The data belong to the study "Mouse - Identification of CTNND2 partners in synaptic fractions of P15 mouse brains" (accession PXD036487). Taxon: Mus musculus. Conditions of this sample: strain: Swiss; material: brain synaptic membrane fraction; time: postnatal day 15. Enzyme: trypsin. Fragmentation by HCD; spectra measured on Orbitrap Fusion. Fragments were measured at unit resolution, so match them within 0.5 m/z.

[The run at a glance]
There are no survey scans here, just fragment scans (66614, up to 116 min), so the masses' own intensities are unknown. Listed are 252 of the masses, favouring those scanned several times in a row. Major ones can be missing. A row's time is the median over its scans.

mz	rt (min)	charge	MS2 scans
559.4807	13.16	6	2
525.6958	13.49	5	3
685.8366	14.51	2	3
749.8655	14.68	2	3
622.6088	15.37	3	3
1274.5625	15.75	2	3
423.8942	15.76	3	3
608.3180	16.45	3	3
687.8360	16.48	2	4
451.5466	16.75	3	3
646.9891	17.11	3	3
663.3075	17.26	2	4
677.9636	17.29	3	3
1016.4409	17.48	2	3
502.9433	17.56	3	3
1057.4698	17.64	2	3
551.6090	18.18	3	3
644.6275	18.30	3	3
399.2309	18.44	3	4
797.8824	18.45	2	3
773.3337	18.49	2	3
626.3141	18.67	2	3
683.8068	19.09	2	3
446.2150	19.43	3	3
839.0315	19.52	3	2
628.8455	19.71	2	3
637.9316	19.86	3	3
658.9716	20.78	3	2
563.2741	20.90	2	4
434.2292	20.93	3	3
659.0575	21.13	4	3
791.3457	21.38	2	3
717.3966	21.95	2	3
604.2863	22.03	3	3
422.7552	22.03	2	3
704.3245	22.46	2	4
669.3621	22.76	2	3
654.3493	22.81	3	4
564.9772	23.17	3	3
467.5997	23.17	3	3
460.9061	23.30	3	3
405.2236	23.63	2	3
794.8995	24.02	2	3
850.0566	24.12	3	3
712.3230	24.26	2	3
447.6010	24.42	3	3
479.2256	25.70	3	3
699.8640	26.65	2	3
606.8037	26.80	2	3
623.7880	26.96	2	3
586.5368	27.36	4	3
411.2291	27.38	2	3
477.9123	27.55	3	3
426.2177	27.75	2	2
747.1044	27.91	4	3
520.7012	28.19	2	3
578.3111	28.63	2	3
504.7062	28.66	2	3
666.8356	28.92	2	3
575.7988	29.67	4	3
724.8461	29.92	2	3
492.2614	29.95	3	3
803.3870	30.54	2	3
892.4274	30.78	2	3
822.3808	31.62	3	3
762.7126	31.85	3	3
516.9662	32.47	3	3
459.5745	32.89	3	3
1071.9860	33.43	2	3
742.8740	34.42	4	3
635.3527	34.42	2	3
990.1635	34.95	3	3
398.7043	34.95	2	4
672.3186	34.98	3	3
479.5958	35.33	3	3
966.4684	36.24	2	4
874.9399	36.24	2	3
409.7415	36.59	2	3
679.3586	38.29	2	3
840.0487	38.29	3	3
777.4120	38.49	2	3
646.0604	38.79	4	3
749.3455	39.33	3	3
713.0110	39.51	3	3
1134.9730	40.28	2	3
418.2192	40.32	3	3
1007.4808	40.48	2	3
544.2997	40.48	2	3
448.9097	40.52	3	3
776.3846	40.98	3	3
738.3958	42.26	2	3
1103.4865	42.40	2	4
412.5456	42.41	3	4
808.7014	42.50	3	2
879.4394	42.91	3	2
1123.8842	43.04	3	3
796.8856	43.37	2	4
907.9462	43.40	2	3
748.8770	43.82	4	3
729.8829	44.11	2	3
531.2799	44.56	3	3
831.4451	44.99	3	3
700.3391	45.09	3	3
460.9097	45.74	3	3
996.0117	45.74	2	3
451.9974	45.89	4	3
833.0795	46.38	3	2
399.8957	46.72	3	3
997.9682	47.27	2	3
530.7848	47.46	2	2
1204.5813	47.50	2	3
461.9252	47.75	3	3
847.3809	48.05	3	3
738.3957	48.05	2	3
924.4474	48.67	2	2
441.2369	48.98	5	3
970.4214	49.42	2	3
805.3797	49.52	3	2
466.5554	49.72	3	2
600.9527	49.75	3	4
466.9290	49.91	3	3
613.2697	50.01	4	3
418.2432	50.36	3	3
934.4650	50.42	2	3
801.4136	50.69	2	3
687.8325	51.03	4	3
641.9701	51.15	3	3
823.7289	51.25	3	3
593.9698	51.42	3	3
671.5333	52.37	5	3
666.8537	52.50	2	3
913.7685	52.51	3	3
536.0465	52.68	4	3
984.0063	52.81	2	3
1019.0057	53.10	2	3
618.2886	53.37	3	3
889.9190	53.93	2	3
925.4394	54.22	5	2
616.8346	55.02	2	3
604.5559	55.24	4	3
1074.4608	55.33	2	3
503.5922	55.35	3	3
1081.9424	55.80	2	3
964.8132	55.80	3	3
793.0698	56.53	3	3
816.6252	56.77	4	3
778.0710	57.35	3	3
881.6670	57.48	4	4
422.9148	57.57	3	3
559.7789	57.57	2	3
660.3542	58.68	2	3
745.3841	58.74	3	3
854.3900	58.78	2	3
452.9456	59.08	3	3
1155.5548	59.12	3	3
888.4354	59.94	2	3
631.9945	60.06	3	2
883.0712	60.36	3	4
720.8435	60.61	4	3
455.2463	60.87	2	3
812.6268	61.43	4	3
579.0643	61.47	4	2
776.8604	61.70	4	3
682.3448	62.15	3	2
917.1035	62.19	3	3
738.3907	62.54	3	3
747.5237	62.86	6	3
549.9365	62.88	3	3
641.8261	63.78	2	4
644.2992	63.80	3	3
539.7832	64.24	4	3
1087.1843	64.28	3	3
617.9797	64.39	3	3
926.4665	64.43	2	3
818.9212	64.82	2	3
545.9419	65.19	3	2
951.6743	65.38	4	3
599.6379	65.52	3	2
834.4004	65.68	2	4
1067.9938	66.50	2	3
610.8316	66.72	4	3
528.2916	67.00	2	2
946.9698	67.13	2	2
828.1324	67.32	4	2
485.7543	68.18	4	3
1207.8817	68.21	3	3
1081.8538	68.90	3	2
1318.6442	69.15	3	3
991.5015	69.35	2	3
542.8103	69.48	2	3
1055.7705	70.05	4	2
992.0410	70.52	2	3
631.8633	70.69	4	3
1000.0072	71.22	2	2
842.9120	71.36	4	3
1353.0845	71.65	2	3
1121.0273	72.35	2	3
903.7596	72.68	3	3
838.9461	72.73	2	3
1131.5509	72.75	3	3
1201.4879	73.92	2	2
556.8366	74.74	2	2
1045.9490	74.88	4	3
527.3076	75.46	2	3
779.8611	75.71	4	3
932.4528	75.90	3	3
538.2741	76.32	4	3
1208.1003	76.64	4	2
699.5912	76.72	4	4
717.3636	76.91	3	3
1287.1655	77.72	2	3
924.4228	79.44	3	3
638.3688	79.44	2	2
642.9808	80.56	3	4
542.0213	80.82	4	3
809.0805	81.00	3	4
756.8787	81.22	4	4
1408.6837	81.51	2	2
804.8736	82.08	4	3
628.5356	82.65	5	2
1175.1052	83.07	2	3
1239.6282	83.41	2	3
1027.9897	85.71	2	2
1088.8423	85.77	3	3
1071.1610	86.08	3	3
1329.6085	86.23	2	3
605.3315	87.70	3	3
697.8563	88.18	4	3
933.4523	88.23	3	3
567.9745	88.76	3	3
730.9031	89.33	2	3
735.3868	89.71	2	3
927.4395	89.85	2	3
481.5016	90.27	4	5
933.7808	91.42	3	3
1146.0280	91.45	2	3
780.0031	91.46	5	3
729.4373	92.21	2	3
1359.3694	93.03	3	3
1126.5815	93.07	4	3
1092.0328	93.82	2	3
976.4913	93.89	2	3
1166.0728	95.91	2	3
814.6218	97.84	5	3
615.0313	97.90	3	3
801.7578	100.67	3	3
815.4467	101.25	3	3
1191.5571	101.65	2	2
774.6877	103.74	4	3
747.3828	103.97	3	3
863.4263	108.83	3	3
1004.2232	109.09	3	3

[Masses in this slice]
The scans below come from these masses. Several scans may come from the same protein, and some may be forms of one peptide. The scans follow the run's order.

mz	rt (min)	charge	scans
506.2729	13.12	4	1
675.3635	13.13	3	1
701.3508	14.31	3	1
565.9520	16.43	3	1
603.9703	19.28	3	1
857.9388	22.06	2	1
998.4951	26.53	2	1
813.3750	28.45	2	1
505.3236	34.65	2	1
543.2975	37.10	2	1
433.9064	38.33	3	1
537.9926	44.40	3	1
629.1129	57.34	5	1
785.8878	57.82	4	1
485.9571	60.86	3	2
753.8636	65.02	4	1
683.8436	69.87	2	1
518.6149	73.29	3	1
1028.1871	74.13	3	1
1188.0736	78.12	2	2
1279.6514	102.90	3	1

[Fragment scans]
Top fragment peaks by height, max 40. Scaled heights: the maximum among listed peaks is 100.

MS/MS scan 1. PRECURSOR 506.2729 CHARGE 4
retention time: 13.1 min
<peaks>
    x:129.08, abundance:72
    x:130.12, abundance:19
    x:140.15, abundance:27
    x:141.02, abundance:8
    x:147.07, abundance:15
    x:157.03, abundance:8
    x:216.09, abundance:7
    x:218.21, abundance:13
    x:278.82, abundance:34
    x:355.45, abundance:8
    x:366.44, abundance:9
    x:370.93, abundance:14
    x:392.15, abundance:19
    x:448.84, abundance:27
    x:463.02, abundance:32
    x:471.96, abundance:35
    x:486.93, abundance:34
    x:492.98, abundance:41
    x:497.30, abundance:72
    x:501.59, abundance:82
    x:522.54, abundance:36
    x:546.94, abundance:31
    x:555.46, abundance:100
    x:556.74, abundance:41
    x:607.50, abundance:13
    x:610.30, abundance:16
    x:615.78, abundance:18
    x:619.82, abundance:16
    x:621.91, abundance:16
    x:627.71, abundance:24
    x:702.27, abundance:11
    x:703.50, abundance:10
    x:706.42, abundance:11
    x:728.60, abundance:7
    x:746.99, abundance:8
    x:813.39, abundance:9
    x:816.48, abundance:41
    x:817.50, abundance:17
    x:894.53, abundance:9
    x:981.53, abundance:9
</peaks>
Peaks accounted for: y1-H2O 129.08, y1 147.07, b3++ 157.03, b2 216.09, y2 218.21, b5++ 278.82, b11+++ 370.93, y4 392.15, b9++ 463.02, b11++ 555.46, y7-NH3 702.27, a7 728.60, y8 816.48, y8 13C 817.50
Best hit: KSPSRLSPAQGPPQAQSSAK
Estimated probability: 99%
From: WD repeat-containing protein 91 (Wdr91, Q7TMQ7)

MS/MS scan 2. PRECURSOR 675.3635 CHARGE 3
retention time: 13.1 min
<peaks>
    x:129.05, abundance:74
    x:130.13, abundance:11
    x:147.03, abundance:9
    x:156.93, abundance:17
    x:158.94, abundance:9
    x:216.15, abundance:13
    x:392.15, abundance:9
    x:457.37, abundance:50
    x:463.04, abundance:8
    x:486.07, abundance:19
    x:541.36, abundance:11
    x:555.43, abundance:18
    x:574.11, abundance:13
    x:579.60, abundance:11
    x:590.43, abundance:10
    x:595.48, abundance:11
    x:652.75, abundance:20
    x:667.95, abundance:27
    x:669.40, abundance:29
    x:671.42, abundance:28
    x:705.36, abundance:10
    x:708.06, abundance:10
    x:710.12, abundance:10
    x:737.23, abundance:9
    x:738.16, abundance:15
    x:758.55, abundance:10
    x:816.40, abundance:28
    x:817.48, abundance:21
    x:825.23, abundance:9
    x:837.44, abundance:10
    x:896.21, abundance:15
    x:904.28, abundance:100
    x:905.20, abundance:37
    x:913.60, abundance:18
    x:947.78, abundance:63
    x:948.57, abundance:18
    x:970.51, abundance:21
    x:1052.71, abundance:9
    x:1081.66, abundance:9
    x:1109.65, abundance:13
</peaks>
Peaks accounted for: y1-H2O 129.05, y1 147.03, b2 216.15, y4 392.15, y9++ 457.37, b9++ 463.04, y10++ 486.07, b11++ 555.43, b13++ 652.75, b6 669.40, y8 816.40, y18++ 904.28, y9 913.60, y19++ 947.78, y10 970.51, b10 1052.71, b11 1109.65
Best hit: KSPSRLSPAQGPPQAQSSAK selected as M+2
Estimated probability: 99%
From: WD repeat-containing protein 91 (Wdr91, Q7TMQ7)

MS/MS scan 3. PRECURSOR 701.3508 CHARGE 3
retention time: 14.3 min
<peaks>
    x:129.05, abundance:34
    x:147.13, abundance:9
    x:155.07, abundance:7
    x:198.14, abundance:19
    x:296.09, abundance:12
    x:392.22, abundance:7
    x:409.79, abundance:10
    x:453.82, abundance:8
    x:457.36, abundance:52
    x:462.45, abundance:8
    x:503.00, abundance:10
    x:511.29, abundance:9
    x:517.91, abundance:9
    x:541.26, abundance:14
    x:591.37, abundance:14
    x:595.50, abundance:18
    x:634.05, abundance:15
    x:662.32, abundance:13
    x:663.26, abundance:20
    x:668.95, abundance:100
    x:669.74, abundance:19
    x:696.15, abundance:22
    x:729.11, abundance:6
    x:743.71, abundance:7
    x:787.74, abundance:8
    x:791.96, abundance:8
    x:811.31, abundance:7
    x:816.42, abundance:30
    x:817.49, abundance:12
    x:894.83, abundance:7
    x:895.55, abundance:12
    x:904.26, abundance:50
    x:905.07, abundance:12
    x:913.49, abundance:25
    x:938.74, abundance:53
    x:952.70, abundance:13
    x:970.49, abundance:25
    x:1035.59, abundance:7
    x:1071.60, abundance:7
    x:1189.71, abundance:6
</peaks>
Compared with scan 1, the neutral mass is about 79.97 Da heavier. Shared peaks include that scan's y1, y4 and y8. Shifted by that mass, divided by the ion's charge: scan 1's b2 to 296.09, b9++ to 503.00, b11++ to 595.50.
Peaks accounted for: y1-H2O 129.05, y1 147.13, b2-H3PO4 198.14, b2 296.09, y4 392.22, b9-H3PO4++ 453.82, y9++ 457.36, b9++ 503.00, b10-H3PO4++ 517.91, y6 591.37, b11++ 595.50, y13++ 634.05, parent-H3PO4+++ 668.95, b15++ 791.96, y8 816.42, y8 13C 817.49, y18-H2O++ 894.83, y18++ 904.26, y9 913.49, y19-H3PO4++ 938.74, y10 970.49, b11 1189.71
Best hit: KS(+79.97)PSRLSPAQGPPQAQSSAK
Estimated probability: 85%
Next best: KSPSRLS(+79.97)PAQGPPQAQSSAK (prob. 10%)
These differ only in where the modification sits.
From: WD repeat-containing protein 91 (Wdr91, Q7TMQ7)

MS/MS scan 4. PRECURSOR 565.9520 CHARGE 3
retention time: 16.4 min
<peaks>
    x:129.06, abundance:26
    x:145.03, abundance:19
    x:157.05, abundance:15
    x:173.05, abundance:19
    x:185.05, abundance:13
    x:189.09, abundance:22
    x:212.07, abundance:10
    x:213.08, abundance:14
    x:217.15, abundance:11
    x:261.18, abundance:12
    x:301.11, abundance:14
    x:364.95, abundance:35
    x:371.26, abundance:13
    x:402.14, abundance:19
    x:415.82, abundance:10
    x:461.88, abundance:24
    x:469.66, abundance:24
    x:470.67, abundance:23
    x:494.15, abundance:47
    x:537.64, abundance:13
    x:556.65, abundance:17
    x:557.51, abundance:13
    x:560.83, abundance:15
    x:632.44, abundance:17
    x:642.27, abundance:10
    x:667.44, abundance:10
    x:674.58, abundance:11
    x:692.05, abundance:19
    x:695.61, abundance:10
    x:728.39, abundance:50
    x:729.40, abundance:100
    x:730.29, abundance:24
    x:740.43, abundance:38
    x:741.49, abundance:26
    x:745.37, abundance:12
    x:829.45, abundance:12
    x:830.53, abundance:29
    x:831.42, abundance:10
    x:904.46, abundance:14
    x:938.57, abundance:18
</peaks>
Peaks accounted for: y1-H2O 129.06, a2 189.09, b2 217.15, y7++ 371.26, y13+++ or y9-H2O++ 461.88, y14+++ 494.15, y13++ 692.05, a7 728.39, y14++ 740.43
Best hit: SEPPESEAKPAPTEVK
Estimated probability: 75%
From: Neural cell adhesion molecule 1 (Ncam1, P13595), if the peptide is right

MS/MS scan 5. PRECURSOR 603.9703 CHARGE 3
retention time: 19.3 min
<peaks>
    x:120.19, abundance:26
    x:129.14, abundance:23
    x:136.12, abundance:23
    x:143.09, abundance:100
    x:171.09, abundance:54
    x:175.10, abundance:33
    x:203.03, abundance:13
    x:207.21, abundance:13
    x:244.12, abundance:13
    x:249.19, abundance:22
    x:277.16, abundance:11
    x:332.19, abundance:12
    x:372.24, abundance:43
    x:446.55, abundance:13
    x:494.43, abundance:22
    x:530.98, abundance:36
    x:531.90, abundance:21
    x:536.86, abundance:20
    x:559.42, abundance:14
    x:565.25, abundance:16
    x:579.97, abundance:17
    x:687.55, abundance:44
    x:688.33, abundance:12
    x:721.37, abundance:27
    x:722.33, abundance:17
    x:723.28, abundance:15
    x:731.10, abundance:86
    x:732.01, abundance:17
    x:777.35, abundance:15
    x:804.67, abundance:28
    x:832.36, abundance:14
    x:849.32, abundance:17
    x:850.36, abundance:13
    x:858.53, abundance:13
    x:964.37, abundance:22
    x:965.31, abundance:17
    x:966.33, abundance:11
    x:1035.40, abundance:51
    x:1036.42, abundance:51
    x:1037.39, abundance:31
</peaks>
Peaks accounted for: F immonium 120.19, y1-H2O 129.14, a2 175.10, b2 203.03, b3-H2O 332.19, y4 372.24, y16+++ 536.86, y12++ 579.97, y14++ 687.55, y15++ 731.10, y16++ 804.67, b17++ 832.36, y9 858.53
Best hit: DSFSSQATKGKDSVPGAK
Estimated probability: 90%
From: WD repeat-containing protein 91 (Wdr91, Q7TMQ7)

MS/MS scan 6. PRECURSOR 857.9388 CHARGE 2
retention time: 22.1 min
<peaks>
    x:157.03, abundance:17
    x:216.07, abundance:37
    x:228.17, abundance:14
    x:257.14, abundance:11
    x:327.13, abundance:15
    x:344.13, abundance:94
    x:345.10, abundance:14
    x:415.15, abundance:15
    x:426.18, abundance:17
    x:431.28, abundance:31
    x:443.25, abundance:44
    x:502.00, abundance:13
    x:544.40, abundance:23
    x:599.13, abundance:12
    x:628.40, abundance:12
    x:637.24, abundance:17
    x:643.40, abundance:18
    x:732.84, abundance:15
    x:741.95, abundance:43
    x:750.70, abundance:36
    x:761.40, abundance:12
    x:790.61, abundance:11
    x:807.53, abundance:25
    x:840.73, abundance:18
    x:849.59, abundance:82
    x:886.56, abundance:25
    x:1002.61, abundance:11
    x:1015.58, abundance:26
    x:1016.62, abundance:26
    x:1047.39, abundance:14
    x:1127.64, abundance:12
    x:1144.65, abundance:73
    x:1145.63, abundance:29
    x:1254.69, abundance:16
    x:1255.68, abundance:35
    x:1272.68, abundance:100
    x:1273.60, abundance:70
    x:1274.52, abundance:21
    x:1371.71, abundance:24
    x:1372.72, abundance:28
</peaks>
Peaks accounted for: b2 216.07, y2-H2O 257.14, b3-NH3 327.13, b3 344.13, b4-NH3 426.18, y3 431.28, b4 443.25, y4 544.40, y5 643.40, y12++ 750.70, y13++ 807.53, y7 886.56, y8 1015.58, y9-NH3 1127.64, y9 1144.65, y9 13C 1145.63, y10-H2O 1254.69, y10-NH3 1255.68, y10 1272.68, y10 13C 1273.60, y11 1371.71
Best hit: TNQVQEENEVLRQK
Estimated probability: 99%
From: WD repeat-containing protein 91 (Wdr91, Q7TMQ7)

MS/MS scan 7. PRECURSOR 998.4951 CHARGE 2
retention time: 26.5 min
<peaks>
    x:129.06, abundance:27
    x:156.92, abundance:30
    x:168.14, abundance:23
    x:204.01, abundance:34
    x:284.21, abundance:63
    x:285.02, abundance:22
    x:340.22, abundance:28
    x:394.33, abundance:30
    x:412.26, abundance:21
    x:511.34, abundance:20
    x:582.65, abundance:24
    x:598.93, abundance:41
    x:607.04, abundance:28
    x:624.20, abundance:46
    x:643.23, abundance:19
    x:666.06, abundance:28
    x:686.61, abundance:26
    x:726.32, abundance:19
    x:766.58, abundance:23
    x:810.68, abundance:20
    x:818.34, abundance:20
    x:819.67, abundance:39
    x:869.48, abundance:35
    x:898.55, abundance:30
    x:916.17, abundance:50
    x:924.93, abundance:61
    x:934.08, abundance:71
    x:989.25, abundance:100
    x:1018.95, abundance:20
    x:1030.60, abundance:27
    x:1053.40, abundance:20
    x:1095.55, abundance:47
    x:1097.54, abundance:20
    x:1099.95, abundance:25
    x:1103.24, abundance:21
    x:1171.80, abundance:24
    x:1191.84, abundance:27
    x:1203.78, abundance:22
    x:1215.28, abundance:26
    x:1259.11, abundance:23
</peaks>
Peaks accounted for: y1-H2O 129.06, y2 284.21, y3-H2O 394.33, y3 412.26, y4 511.34, y5 624.20, b5 643.23, y7 766.58, y15++ 869.48, b16++ or y16-H2O++ 924.93, y16++ 934.08, parent-H2O++ 989.25, y10 1095.55
Best hit: KEEQQQEEEAAALVQHK selected as M+1
Estimated probability: 99%
From: WD repeat-containing protein 91 (Wdr91, Q7TMQ7)

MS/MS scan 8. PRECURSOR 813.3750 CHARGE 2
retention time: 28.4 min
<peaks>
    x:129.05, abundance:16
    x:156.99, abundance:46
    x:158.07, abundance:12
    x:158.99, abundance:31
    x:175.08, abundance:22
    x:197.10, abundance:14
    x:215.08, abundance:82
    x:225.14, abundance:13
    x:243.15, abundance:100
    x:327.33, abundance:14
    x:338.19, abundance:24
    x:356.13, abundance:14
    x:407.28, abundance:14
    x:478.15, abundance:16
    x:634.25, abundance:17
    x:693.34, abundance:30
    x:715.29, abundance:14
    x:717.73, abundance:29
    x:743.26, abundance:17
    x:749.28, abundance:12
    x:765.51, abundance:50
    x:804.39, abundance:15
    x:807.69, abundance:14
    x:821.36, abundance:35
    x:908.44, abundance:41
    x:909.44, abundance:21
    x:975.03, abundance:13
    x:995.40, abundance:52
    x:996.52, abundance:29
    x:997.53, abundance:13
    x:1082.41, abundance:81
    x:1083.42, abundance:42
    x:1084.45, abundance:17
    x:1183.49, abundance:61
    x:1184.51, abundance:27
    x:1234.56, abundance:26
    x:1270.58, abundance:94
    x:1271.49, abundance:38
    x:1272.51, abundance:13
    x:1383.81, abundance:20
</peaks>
Peaks accounted for: y1 175.08, a2 215.08, b2-H2O 225.14, b2 243.15, b3-H2O 338.19, b3 356.13, y4 478.15, y6 693.34, parent-H2O++ 804.39, y7 821.36, y8 908.44, y8 13C 909.44, y9 995.40, y9 13C 996.52, y10 1082.41, y10 13C 1083.42, y11 1183.49, y11 13C 1184.51, b12-NH3 1234.56, y12 1270.58, y12 13C 1271.49, y13 1383.81
Best hit: ELLSTSSSQSQCAER
Estimated probability: 99%
From: WD repeat-containing protein 91 (Wdr91, Q7TMQ7)

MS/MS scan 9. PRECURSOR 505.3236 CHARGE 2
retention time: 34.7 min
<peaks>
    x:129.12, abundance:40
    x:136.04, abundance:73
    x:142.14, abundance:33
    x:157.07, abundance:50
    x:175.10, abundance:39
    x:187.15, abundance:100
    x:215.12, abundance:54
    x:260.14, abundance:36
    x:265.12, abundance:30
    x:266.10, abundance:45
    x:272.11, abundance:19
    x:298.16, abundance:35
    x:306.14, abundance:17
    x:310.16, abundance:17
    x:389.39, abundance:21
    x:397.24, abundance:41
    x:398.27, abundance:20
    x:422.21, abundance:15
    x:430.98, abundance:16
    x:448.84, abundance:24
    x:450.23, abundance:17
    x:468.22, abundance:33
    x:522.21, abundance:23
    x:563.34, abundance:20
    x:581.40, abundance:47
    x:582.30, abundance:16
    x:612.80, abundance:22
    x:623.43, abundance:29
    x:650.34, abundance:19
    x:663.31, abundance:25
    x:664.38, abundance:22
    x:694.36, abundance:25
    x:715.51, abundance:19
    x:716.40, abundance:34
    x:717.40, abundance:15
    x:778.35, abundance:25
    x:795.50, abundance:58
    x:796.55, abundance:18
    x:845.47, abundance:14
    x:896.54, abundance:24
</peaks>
Peaks accounted for: a2 187.15, b2 215.12, y2 260.14, b3-H2O 298.16, y7-H2O++ 389.39, y3 397.24, y8++ 448.84, y4-H2O 450.23, y4 468.22, y5-H2O 563.34, y5 581.40, y5 13C 582.30, y6 694.36, y7 795.50, y7 13C 796.55, y8 896.54
Best hit: LTTLLAHKL
Estimated probability: 99%
From: WD repeat-containing protein 91 (Wdr91, Q7TMQ7)

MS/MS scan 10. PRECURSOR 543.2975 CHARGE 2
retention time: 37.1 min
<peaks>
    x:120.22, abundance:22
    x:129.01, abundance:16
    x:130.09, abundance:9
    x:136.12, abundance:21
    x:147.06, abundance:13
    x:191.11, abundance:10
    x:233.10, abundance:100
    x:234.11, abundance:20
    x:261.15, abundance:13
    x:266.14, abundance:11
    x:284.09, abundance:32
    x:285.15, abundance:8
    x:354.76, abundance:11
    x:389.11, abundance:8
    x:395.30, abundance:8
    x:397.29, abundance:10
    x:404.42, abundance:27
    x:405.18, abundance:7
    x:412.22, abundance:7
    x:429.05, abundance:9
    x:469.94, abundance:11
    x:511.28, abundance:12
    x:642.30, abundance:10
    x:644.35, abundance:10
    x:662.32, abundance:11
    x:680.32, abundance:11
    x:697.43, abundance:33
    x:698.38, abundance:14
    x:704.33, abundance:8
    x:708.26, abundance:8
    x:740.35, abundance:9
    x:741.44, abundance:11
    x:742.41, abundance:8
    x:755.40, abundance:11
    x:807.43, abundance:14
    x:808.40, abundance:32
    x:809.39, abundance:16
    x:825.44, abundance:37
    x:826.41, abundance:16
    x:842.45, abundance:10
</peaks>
Peaks accounted for: y1-H2O 129.01, y1 147.06, a2 233.10, b2 261.15, y2-H2O 266.14, y2 284.09, b3 389.11, y3 397.29, y7++ 469.94, y4 511.28, y5-NH3 680.32, y5 697.43, y5 13C 698.38, y6-H2O 807.43, y6-NH3 808.40, y6-NH3 13C 809.39, y6 825.44, y6 13C 826.41
Best hit: FIQWNIHK
Estimated probability: 99%
From: WD repeat-containing protein 91 (Wdr91, Q7TMQ7)

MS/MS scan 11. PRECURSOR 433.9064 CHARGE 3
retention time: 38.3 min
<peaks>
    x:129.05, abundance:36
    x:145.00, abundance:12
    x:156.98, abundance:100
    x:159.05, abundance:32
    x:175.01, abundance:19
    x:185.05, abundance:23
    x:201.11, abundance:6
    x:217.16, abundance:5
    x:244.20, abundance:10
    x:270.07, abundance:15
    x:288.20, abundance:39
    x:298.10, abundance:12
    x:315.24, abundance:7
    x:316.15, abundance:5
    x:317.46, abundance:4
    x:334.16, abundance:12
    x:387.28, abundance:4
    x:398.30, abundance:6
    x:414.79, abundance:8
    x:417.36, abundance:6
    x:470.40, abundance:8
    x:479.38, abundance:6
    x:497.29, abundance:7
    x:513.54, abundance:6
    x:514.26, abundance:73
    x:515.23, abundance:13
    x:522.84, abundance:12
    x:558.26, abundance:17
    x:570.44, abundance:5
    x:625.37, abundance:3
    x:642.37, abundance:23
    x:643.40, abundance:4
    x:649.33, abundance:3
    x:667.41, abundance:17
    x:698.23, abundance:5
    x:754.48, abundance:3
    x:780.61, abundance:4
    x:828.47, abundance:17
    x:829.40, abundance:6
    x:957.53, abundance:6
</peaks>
Peaks accounted for: b3++ 129.05, a2 or y1-H2O 156.98, W immonium 159.05, y1 175.01, b2 185.05, y2 288.20, a4 315.24, y6++ 414.79, y3 417.36, y7-H2O++ 470.40, y7++ 479.38, y4-NH3 497.29, y4 514.26, y4 13C 515.23, y8++ 522.84, y9++ 558.26, y5-NH3 625.37, y5 642.37, y5 13C 643.40, y6 828.47, y6 13C 829.40, y7 957.53
Best hit: ALASEWKPEIR
Estimated probability: 99%
From: Neural cell adhesion molecule 1 (Ncam1, P13595)

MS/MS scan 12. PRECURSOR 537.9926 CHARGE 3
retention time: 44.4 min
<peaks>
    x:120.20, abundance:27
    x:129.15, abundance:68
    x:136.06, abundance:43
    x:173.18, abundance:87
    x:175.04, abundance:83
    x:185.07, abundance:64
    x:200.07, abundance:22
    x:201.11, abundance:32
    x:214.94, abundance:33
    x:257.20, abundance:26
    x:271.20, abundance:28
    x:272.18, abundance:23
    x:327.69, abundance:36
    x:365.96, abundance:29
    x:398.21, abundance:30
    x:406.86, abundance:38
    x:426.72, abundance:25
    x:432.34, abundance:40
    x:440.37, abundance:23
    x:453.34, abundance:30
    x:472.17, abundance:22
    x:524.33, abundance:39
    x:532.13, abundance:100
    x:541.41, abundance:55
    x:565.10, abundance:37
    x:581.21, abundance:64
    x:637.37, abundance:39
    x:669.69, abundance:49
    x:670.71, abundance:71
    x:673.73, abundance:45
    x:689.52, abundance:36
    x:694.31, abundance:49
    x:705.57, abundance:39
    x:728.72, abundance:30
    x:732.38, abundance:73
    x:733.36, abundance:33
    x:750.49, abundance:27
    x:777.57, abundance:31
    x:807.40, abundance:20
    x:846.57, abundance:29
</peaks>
Peaks accounted for: a1 129.15, y1 175.04, b3++ 214.94, y2-NH3 257.20, b4++ 271.20, b5++ 327.69, y4 432.34, parent-H2O+++ 532.13, b4 or b10++ 541.41, y14++ 728.72, y8 732.38, y8 13C 733.36, b6-NH3 750.49
Best hit: RDRLLLLGSGVGTVR
Estimated probability: 99%
From: WD repeat-containing protein 91 (Wdr91, Q7TMQ7)

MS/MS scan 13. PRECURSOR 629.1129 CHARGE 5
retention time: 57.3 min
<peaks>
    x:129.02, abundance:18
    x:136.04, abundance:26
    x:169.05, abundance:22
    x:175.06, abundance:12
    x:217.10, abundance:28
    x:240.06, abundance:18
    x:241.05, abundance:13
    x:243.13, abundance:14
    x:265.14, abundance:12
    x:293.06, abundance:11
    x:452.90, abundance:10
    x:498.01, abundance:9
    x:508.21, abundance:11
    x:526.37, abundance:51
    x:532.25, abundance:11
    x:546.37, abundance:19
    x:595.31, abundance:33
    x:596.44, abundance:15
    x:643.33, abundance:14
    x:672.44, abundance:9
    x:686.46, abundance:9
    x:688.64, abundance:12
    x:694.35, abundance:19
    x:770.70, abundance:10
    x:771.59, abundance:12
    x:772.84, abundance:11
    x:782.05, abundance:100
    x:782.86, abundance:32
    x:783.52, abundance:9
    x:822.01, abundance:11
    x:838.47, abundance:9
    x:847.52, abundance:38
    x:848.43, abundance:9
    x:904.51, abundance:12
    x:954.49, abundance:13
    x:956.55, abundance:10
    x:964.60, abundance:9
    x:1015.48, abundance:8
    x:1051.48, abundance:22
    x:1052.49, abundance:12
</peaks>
Peaks accounted for: Y immonium 136.04, y1 175.06, b2-H2O 240.06, y4 508.21, y9++ 526.37, y5 595.31, y5 13C 596.44, b5 643.33, b12++ 686.46, y6 694.35, b14-H2O++ 783.52, b15-H2O++ 847.52, y8 954.49, y17++ 956.55, y9 1051.48, y9 13C 1052.49
Best hit: KEEQQQEEEAAALVQHKLPPYVSSMDR selected as M+1
Estimated probability: 90%
From: WD repeat-containing protein 91 (Wdr91, Q7TMQ7)

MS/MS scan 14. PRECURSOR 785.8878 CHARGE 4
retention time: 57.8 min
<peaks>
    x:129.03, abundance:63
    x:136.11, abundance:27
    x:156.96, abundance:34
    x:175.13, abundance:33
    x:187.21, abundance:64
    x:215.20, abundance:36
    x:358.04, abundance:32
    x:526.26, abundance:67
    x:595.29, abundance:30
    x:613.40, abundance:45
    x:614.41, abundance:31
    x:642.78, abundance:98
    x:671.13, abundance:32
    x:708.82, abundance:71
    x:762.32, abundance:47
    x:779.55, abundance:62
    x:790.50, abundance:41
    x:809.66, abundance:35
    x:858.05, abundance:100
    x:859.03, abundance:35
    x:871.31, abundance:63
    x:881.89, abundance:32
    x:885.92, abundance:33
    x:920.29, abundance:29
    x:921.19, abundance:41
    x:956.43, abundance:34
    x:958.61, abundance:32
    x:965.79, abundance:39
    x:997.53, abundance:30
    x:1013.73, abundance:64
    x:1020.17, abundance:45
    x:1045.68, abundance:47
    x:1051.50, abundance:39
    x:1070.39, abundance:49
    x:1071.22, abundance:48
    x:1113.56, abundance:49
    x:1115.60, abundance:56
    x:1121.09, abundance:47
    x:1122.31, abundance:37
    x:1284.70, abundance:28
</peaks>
Peaks accounted for: Y immonium 136.11, y1 175.13, y9++ 526.26, y5 595.29, b20+++ 762.32, y13++ 779.55, y15++ 885.92, y16++ 921.19, y17++ 956.43, b18++ 1045.68, y9 1051.50, y20++ 1121.09
Best hit: KEEQQQEEEAAALVQHKLPPYVSSMDR
Estimated probability: 90%
From: WD repeat-containing protein 91 (Wdr91, Q7TMQ7)

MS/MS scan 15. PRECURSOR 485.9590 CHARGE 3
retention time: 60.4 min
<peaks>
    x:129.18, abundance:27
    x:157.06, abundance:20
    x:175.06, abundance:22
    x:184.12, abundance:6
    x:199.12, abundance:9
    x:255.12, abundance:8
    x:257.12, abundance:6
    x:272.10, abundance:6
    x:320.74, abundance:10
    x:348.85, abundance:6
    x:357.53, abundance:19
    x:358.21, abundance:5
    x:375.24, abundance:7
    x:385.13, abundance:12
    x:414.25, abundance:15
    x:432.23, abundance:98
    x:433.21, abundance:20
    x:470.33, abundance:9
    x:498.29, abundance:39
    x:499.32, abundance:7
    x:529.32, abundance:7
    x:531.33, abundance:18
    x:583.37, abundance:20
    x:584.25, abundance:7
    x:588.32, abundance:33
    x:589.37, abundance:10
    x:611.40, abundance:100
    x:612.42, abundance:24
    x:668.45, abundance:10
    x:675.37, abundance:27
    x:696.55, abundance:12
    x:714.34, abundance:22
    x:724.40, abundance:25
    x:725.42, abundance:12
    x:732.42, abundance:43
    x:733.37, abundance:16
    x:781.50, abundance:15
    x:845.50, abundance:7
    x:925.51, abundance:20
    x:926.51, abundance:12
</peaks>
Relative to scan 12, this peptide measures about 156.10 Da lighter. Shared peaks include that scan's y1, y4 and y8.
Peaks accounted for: y1-H2O 157.06, y1 175.06, b2-NH3 255.12, y2-NH3 257.12, b2 272.10, y3 375.24, b3 385.13, y4-H2O or y9-H2O++ 414.25, y4 432.23, y4 13C 433.21, a4 470.33, b4 498.29, b4 13C 499.32, y5 531.33, y6 588.32, y6 13C 589.37, b5 611.40, b5 13C 612.42, y7 675.37, y8-H2O 714.34, b6 724.40, b6 13C 725.42, y8 732.42, y8 13C 733.37, b7 781.50, y9 845.50, b9 925.51, b9 13C 926.51
Best hit: DRLLLLGSGVGTVR
Estimated probability: 99%
From: WD repeat-containing protein 91 (Wdr91, Q7TMQ7)

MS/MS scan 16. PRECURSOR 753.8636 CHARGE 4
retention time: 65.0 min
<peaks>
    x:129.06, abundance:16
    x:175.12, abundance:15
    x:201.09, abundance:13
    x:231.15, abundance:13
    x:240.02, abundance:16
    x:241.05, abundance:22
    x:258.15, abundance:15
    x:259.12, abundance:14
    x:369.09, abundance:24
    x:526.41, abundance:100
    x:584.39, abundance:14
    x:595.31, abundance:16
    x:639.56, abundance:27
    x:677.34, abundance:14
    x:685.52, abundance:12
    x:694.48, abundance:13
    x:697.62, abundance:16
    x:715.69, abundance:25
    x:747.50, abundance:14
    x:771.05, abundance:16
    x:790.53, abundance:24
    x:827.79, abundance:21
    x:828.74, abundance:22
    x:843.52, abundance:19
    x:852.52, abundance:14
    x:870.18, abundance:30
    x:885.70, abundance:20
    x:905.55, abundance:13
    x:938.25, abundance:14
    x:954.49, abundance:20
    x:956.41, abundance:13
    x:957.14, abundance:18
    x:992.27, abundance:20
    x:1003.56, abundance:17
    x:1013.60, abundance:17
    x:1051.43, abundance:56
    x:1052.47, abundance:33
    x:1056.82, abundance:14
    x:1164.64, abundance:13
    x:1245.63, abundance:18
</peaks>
Against scan 14, the neutral mass is about 128.10 Da lighter. Shared peaks include that scan's y1, y5, y9, y9++ and y15++. Shifted by that mass, divided by the ion's charge: that scan's y13++ to 715.69 (y12++ here), y20++ to 1056.82 (y19++ here).
Peaks accounted for: y1 175.12, a2 231.15, b2-H2O 241.05, b3-H2O 369.09, y9++ 526.41, y5 595.31, y6-NH3 677.34, y6 694.48, y12++ 715.69, y15++ 885.70, y8 954.49, y18++ 992.27, y9 1051.43, y9 13C 1052.47, y19++ 1056.82, y10 1164.64
Best hit: EEQQQEEEAAALVQHKLPPYVSSMDR
Estimated probability: 99%
From: WD repeat-containing protein 91 (Wdr91, Q7TMQ7)

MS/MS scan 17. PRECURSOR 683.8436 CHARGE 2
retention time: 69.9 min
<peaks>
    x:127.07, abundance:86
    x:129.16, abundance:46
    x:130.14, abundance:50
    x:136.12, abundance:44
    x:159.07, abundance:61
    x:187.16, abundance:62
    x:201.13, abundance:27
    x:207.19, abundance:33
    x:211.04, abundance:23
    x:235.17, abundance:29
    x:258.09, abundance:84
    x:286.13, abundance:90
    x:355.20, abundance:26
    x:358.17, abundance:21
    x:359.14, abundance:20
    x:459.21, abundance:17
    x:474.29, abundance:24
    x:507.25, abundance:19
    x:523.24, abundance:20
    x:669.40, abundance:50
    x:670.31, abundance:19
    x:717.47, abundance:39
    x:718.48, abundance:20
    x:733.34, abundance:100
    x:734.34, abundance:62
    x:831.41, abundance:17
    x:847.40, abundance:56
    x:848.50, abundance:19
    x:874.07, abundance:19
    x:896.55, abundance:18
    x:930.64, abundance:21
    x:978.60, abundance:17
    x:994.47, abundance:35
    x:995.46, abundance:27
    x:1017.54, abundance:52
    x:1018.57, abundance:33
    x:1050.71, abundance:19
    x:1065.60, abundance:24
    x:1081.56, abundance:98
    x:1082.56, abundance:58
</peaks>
Peaks accounted for: y1-H2O 129.16, W immonium 159.07, a2 258.09, b2 286.13, b3-H2O 355.20, y3-H2O or y6-H2O++ 358.17, y4 523.24, y6 733.34, y6 13C 734.34, y7 847.40, y7 13C 848.50, y8 994.47, y8 13C 995.46, y9 1081.56, y9 13C 1082.56
Best hit: VWSFNPIM(+15.99)QTK
Estimated probability: 99%
From: WD repeat-containing protein 91 (Wdr91, Q7TMQ7)

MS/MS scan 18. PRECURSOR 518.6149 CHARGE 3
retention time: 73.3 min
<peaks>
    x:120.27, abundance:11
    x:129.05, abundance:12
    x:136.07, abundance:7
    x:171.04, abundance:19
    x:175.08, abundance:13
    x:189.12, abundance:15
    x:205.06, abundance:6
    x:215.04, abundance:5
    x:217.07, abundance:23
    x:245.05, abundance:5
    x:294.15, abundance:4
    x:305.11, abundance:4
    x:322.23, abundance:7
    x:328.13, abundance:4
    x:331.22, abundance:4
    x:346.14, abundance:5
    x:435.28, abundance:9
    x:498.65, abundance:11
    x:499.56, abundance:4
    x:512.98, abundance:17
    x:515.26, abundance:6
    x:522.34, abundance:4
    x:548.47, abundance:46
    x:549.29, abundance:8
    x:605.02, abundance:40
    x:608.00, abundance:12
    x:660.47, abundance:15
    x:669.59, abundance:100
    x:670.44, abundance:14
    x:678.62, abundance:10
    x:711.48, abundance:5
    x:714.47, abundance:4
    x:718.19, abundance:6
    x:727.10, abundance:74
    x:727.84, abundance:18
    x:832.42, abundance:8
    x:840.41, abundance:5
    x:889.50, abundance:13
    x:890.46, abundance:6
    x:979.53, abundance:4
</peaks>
Peaks accounted for: F immonium 120.27, Y immonium 136.07, y1 175.08, a2 189.12, b2 217.07, y2-NH3 305.11, y2 322.23, b3-H2O 328.13, b3 346.14, y3 435.28, y7++ 498.65, parent-H2O+++ 512.98, y8++ or y4 548.47, y9++ 605.02, b10-H2O++ 608.00, y10-H2O++ 660.47, y10++ 669.59, y5 711.48, b6 714.47, y11++ 727.10, y6 840.41, y7-NH3 979.53
Best hit: TDELVREYLLFR
Estimated probability: 99%
From: WD repeat-containing protein 91 (Wdr91, Q7TMQ7)

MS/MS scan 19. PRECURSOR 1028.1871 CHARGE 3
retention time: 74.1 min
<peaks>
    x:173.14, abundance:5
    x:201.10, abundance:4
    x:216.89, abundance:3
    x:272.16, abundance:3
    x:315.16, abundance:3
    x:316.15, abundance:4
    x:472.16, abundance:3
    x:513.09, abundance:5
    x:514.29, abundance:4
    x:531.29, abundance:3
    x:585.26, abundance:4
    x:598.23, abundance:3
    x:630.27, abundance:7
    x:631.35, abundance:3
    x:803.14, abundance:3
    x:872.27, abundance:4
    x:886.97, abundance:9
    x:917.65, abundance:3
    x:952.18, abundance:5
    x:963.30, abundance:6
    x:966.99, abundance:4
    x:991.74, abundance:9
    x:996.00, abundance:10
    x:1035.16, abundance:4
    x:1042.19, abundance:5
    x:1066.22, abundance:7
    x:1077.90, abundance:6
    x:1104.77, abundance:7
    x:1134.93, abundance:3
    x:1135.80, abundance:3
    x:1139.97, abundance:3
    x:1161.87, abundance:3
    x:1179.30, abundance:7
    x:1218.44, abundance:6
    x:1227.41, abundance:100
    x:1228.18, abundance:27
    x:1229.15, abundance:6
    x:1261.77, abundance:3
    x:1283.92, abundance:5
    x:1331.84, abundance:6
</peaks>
Peaks accounted for: y2 272.16, b3 316.15, y5 598.23, b6 630.27, b6 13C 631.35, y17++ 963.30, y18++ 991.74, b20-H2O++ 996.00, y19++ 1042.19, y20++ 1077.90, y23++ 1227.41, y25-H2O++ 1331.84
Best hit: VSESNLPSDATGPFVLSGYSGYKQVQVPR
Estimated probability: 90%
From: WD repeat-containing protein 91 (Wdr91, Q7TMQ7)

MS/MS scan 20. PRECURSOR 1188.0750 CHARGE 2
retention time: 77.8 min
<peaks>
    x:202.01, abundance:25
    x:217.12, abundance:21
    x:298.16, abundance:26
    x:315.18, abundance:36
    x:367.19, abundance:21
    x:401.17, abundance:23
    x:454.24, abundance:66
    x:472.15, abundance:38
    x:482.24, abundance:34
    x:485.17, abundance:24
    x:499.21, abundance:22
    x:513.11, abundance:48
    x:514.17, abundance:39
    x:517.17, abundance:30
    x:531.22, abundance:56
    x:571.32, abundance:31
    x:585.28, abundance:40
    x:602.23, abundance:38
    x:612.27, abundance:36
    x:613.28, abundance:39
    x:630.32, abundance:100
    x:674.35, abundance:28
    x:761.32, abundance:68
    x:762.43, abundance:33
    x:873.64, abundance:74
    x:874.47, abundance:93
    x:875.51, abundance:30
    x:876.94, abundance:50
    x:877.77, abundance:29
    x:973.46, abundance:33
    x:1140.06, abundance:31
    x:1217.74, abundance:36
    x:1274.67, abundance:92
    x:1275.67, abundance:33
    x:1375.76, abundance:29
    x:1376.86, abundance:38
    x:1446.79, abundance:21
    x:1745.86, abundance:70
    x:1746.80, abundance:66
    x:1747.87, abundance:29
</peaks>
Peaks accounted for: b3-H2O 298.16, y3 367.19, y4 454.24, b5-H2O 499.21, b5 517.17, b6-H2O 612.27, b6-NH3 613.28, b6 630.32, y6 674.35, y7 761.32, y7 13C 762.43, y17++ 873.64, y8 874.47, y8 13C 875.51, y9 973.46, y11 1217.74, y12 1274.67, y12 13C 1275.67, y13 1375.76, y14 1446.79, y17 1745.86, y17 13C 1746.80
Best hit: VSESNLPSDATGPFVLSGYSGYK
Estimated probability: 99%
From: WD repeat-containing protein 91 (Wdr91, Q7TMQ7)

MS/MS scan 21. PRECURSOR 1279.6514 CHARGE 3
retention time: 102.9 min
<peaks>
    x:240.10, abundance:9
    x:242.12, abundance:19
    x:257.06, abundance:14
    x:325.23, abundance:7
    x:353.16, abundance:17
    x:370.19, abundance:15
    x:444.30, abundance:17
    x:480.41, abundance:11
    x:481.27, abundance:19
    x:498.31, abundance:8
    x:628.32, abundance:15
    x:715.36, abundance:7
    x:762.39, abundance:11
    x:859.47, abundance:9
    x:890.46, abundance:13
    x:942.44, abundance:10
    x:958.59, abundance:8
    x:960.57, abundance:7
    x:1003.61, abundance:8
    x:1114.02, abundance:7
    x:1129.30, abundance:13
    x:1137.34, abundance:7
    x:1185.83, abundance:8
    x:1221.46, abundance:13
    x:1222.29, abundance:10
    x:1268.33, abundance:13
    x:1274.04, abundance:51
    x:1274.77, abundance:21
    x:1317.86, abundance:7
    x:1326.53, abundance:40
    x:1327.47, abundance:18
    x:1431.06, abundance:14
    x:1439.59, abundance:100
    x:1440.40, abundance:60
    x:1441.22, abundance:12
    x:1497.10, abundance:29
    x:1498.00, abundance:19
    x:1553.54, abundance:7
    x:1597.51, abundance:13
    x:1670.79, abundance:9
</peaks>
Peaks accounted for: b2-NH3 240.10, b2 257.06, b3-NH3 353.16, b3 370.19, y4 444.30, b4-NH3 481.27, b4 498.31, b5-NH3 628.32, y9 859.47, b8-H2O 942.44, y10 958.59, b8 960.57, y32+++ 1114.02, y22++ 1129.30, y23++ 1185.83, y24++ 1221.46, parent-H2O+++ 1274.04, y26++ 1326.53, b26-H2O++ or y28-NH3++ 1431.06, y28++ 1439.59, y29++ 1497.10, y30++ 1553.54, y32++ 1670.79
Best hit: QQLQFSLDPEPIAINCTAFNHNGNLLVTGAADGVIR
Estimated probability: 90%
From: WD repeat-containing protein 91 (Wdr91, Q7TMQ7)

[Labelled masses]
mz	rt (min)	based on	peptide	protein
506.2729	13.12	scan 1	KSPSRLSPAQGPPQAQSSAK	Wdr91
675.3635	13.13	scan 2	KSPSRLSPAQGPPQAQSSAK selected as M+2	Wdr91
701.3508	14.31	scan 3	KS(+79.97)PSRLSPAQGPPQAQSSAK (site uncertain)	Wdr91
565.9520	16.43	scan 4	SEPPESEAKPAPTEVK (uncertain)	Ncam1, if the peptide is right
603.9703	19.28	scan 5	DSFSSQATKGKDSVPGAK	Wdr91
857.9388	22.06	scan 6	TNQVQEENEVLRQK	Wdr91
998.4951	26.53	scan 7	KEEQQQEEEAAALVQHK selected as M+1	Wdr91
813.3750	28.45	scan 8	ELLSTSSSQSQCAER	Wdr91
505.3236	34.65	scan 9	LTTLLAHKL	Wdr91
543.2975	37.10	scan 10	FIQWNIHK	Wdr91
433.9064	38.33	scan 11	ALASEWKPEIR	Ncam1
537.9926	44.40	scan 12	RDRLLLLGSGVGTVR	Wdr91
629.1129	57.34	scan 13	KEEQQQEEEAAALVQHKLPPYVSSMDR selected as M+1	Wdr91
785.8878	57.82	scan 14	KEEQQQEEEAAALVQHKLPPYVSSMDR	Wdr91
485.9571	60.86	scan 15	DRLLLLGSGVGTVR	Wdr91
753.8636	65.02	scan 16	EEQQQEEEAAALVQHKLPPYVSSMDR	Wdr91
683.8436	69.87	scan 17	VWSFNPIM(+15.99)QTK	Wdr91
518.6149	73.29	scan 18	TDELVREYLLFR	Wdr91
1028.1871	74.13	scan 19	VSESNLPSDATGPFVLSGYSGYKQVQVPR	Wdr91
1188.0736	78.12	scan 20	VSESNLPSDATGPFVLSGYSGYK	Wdr91
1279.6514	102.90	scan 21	QQLQFSLDPEPIAINCTAFNHNGNLLVTGAADGVIR	Wdr91

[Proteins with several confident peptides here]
- Scans 1, 2, 3, 5, 6, 7, 8, 9, 10, 12, 13, 14, 15, 16, 17, 18, 19, 20 and 21: 16 peptides of WD repeat-containing protein 91 (Wdr91, Q7TMQ7). These scans cover residues 8-19, 185-198, 211-237, 272-291, 293-310, 343-357, 435-445, 463-477, 553-588, 629-636, 641-669 and 740-748 of its 748 residues.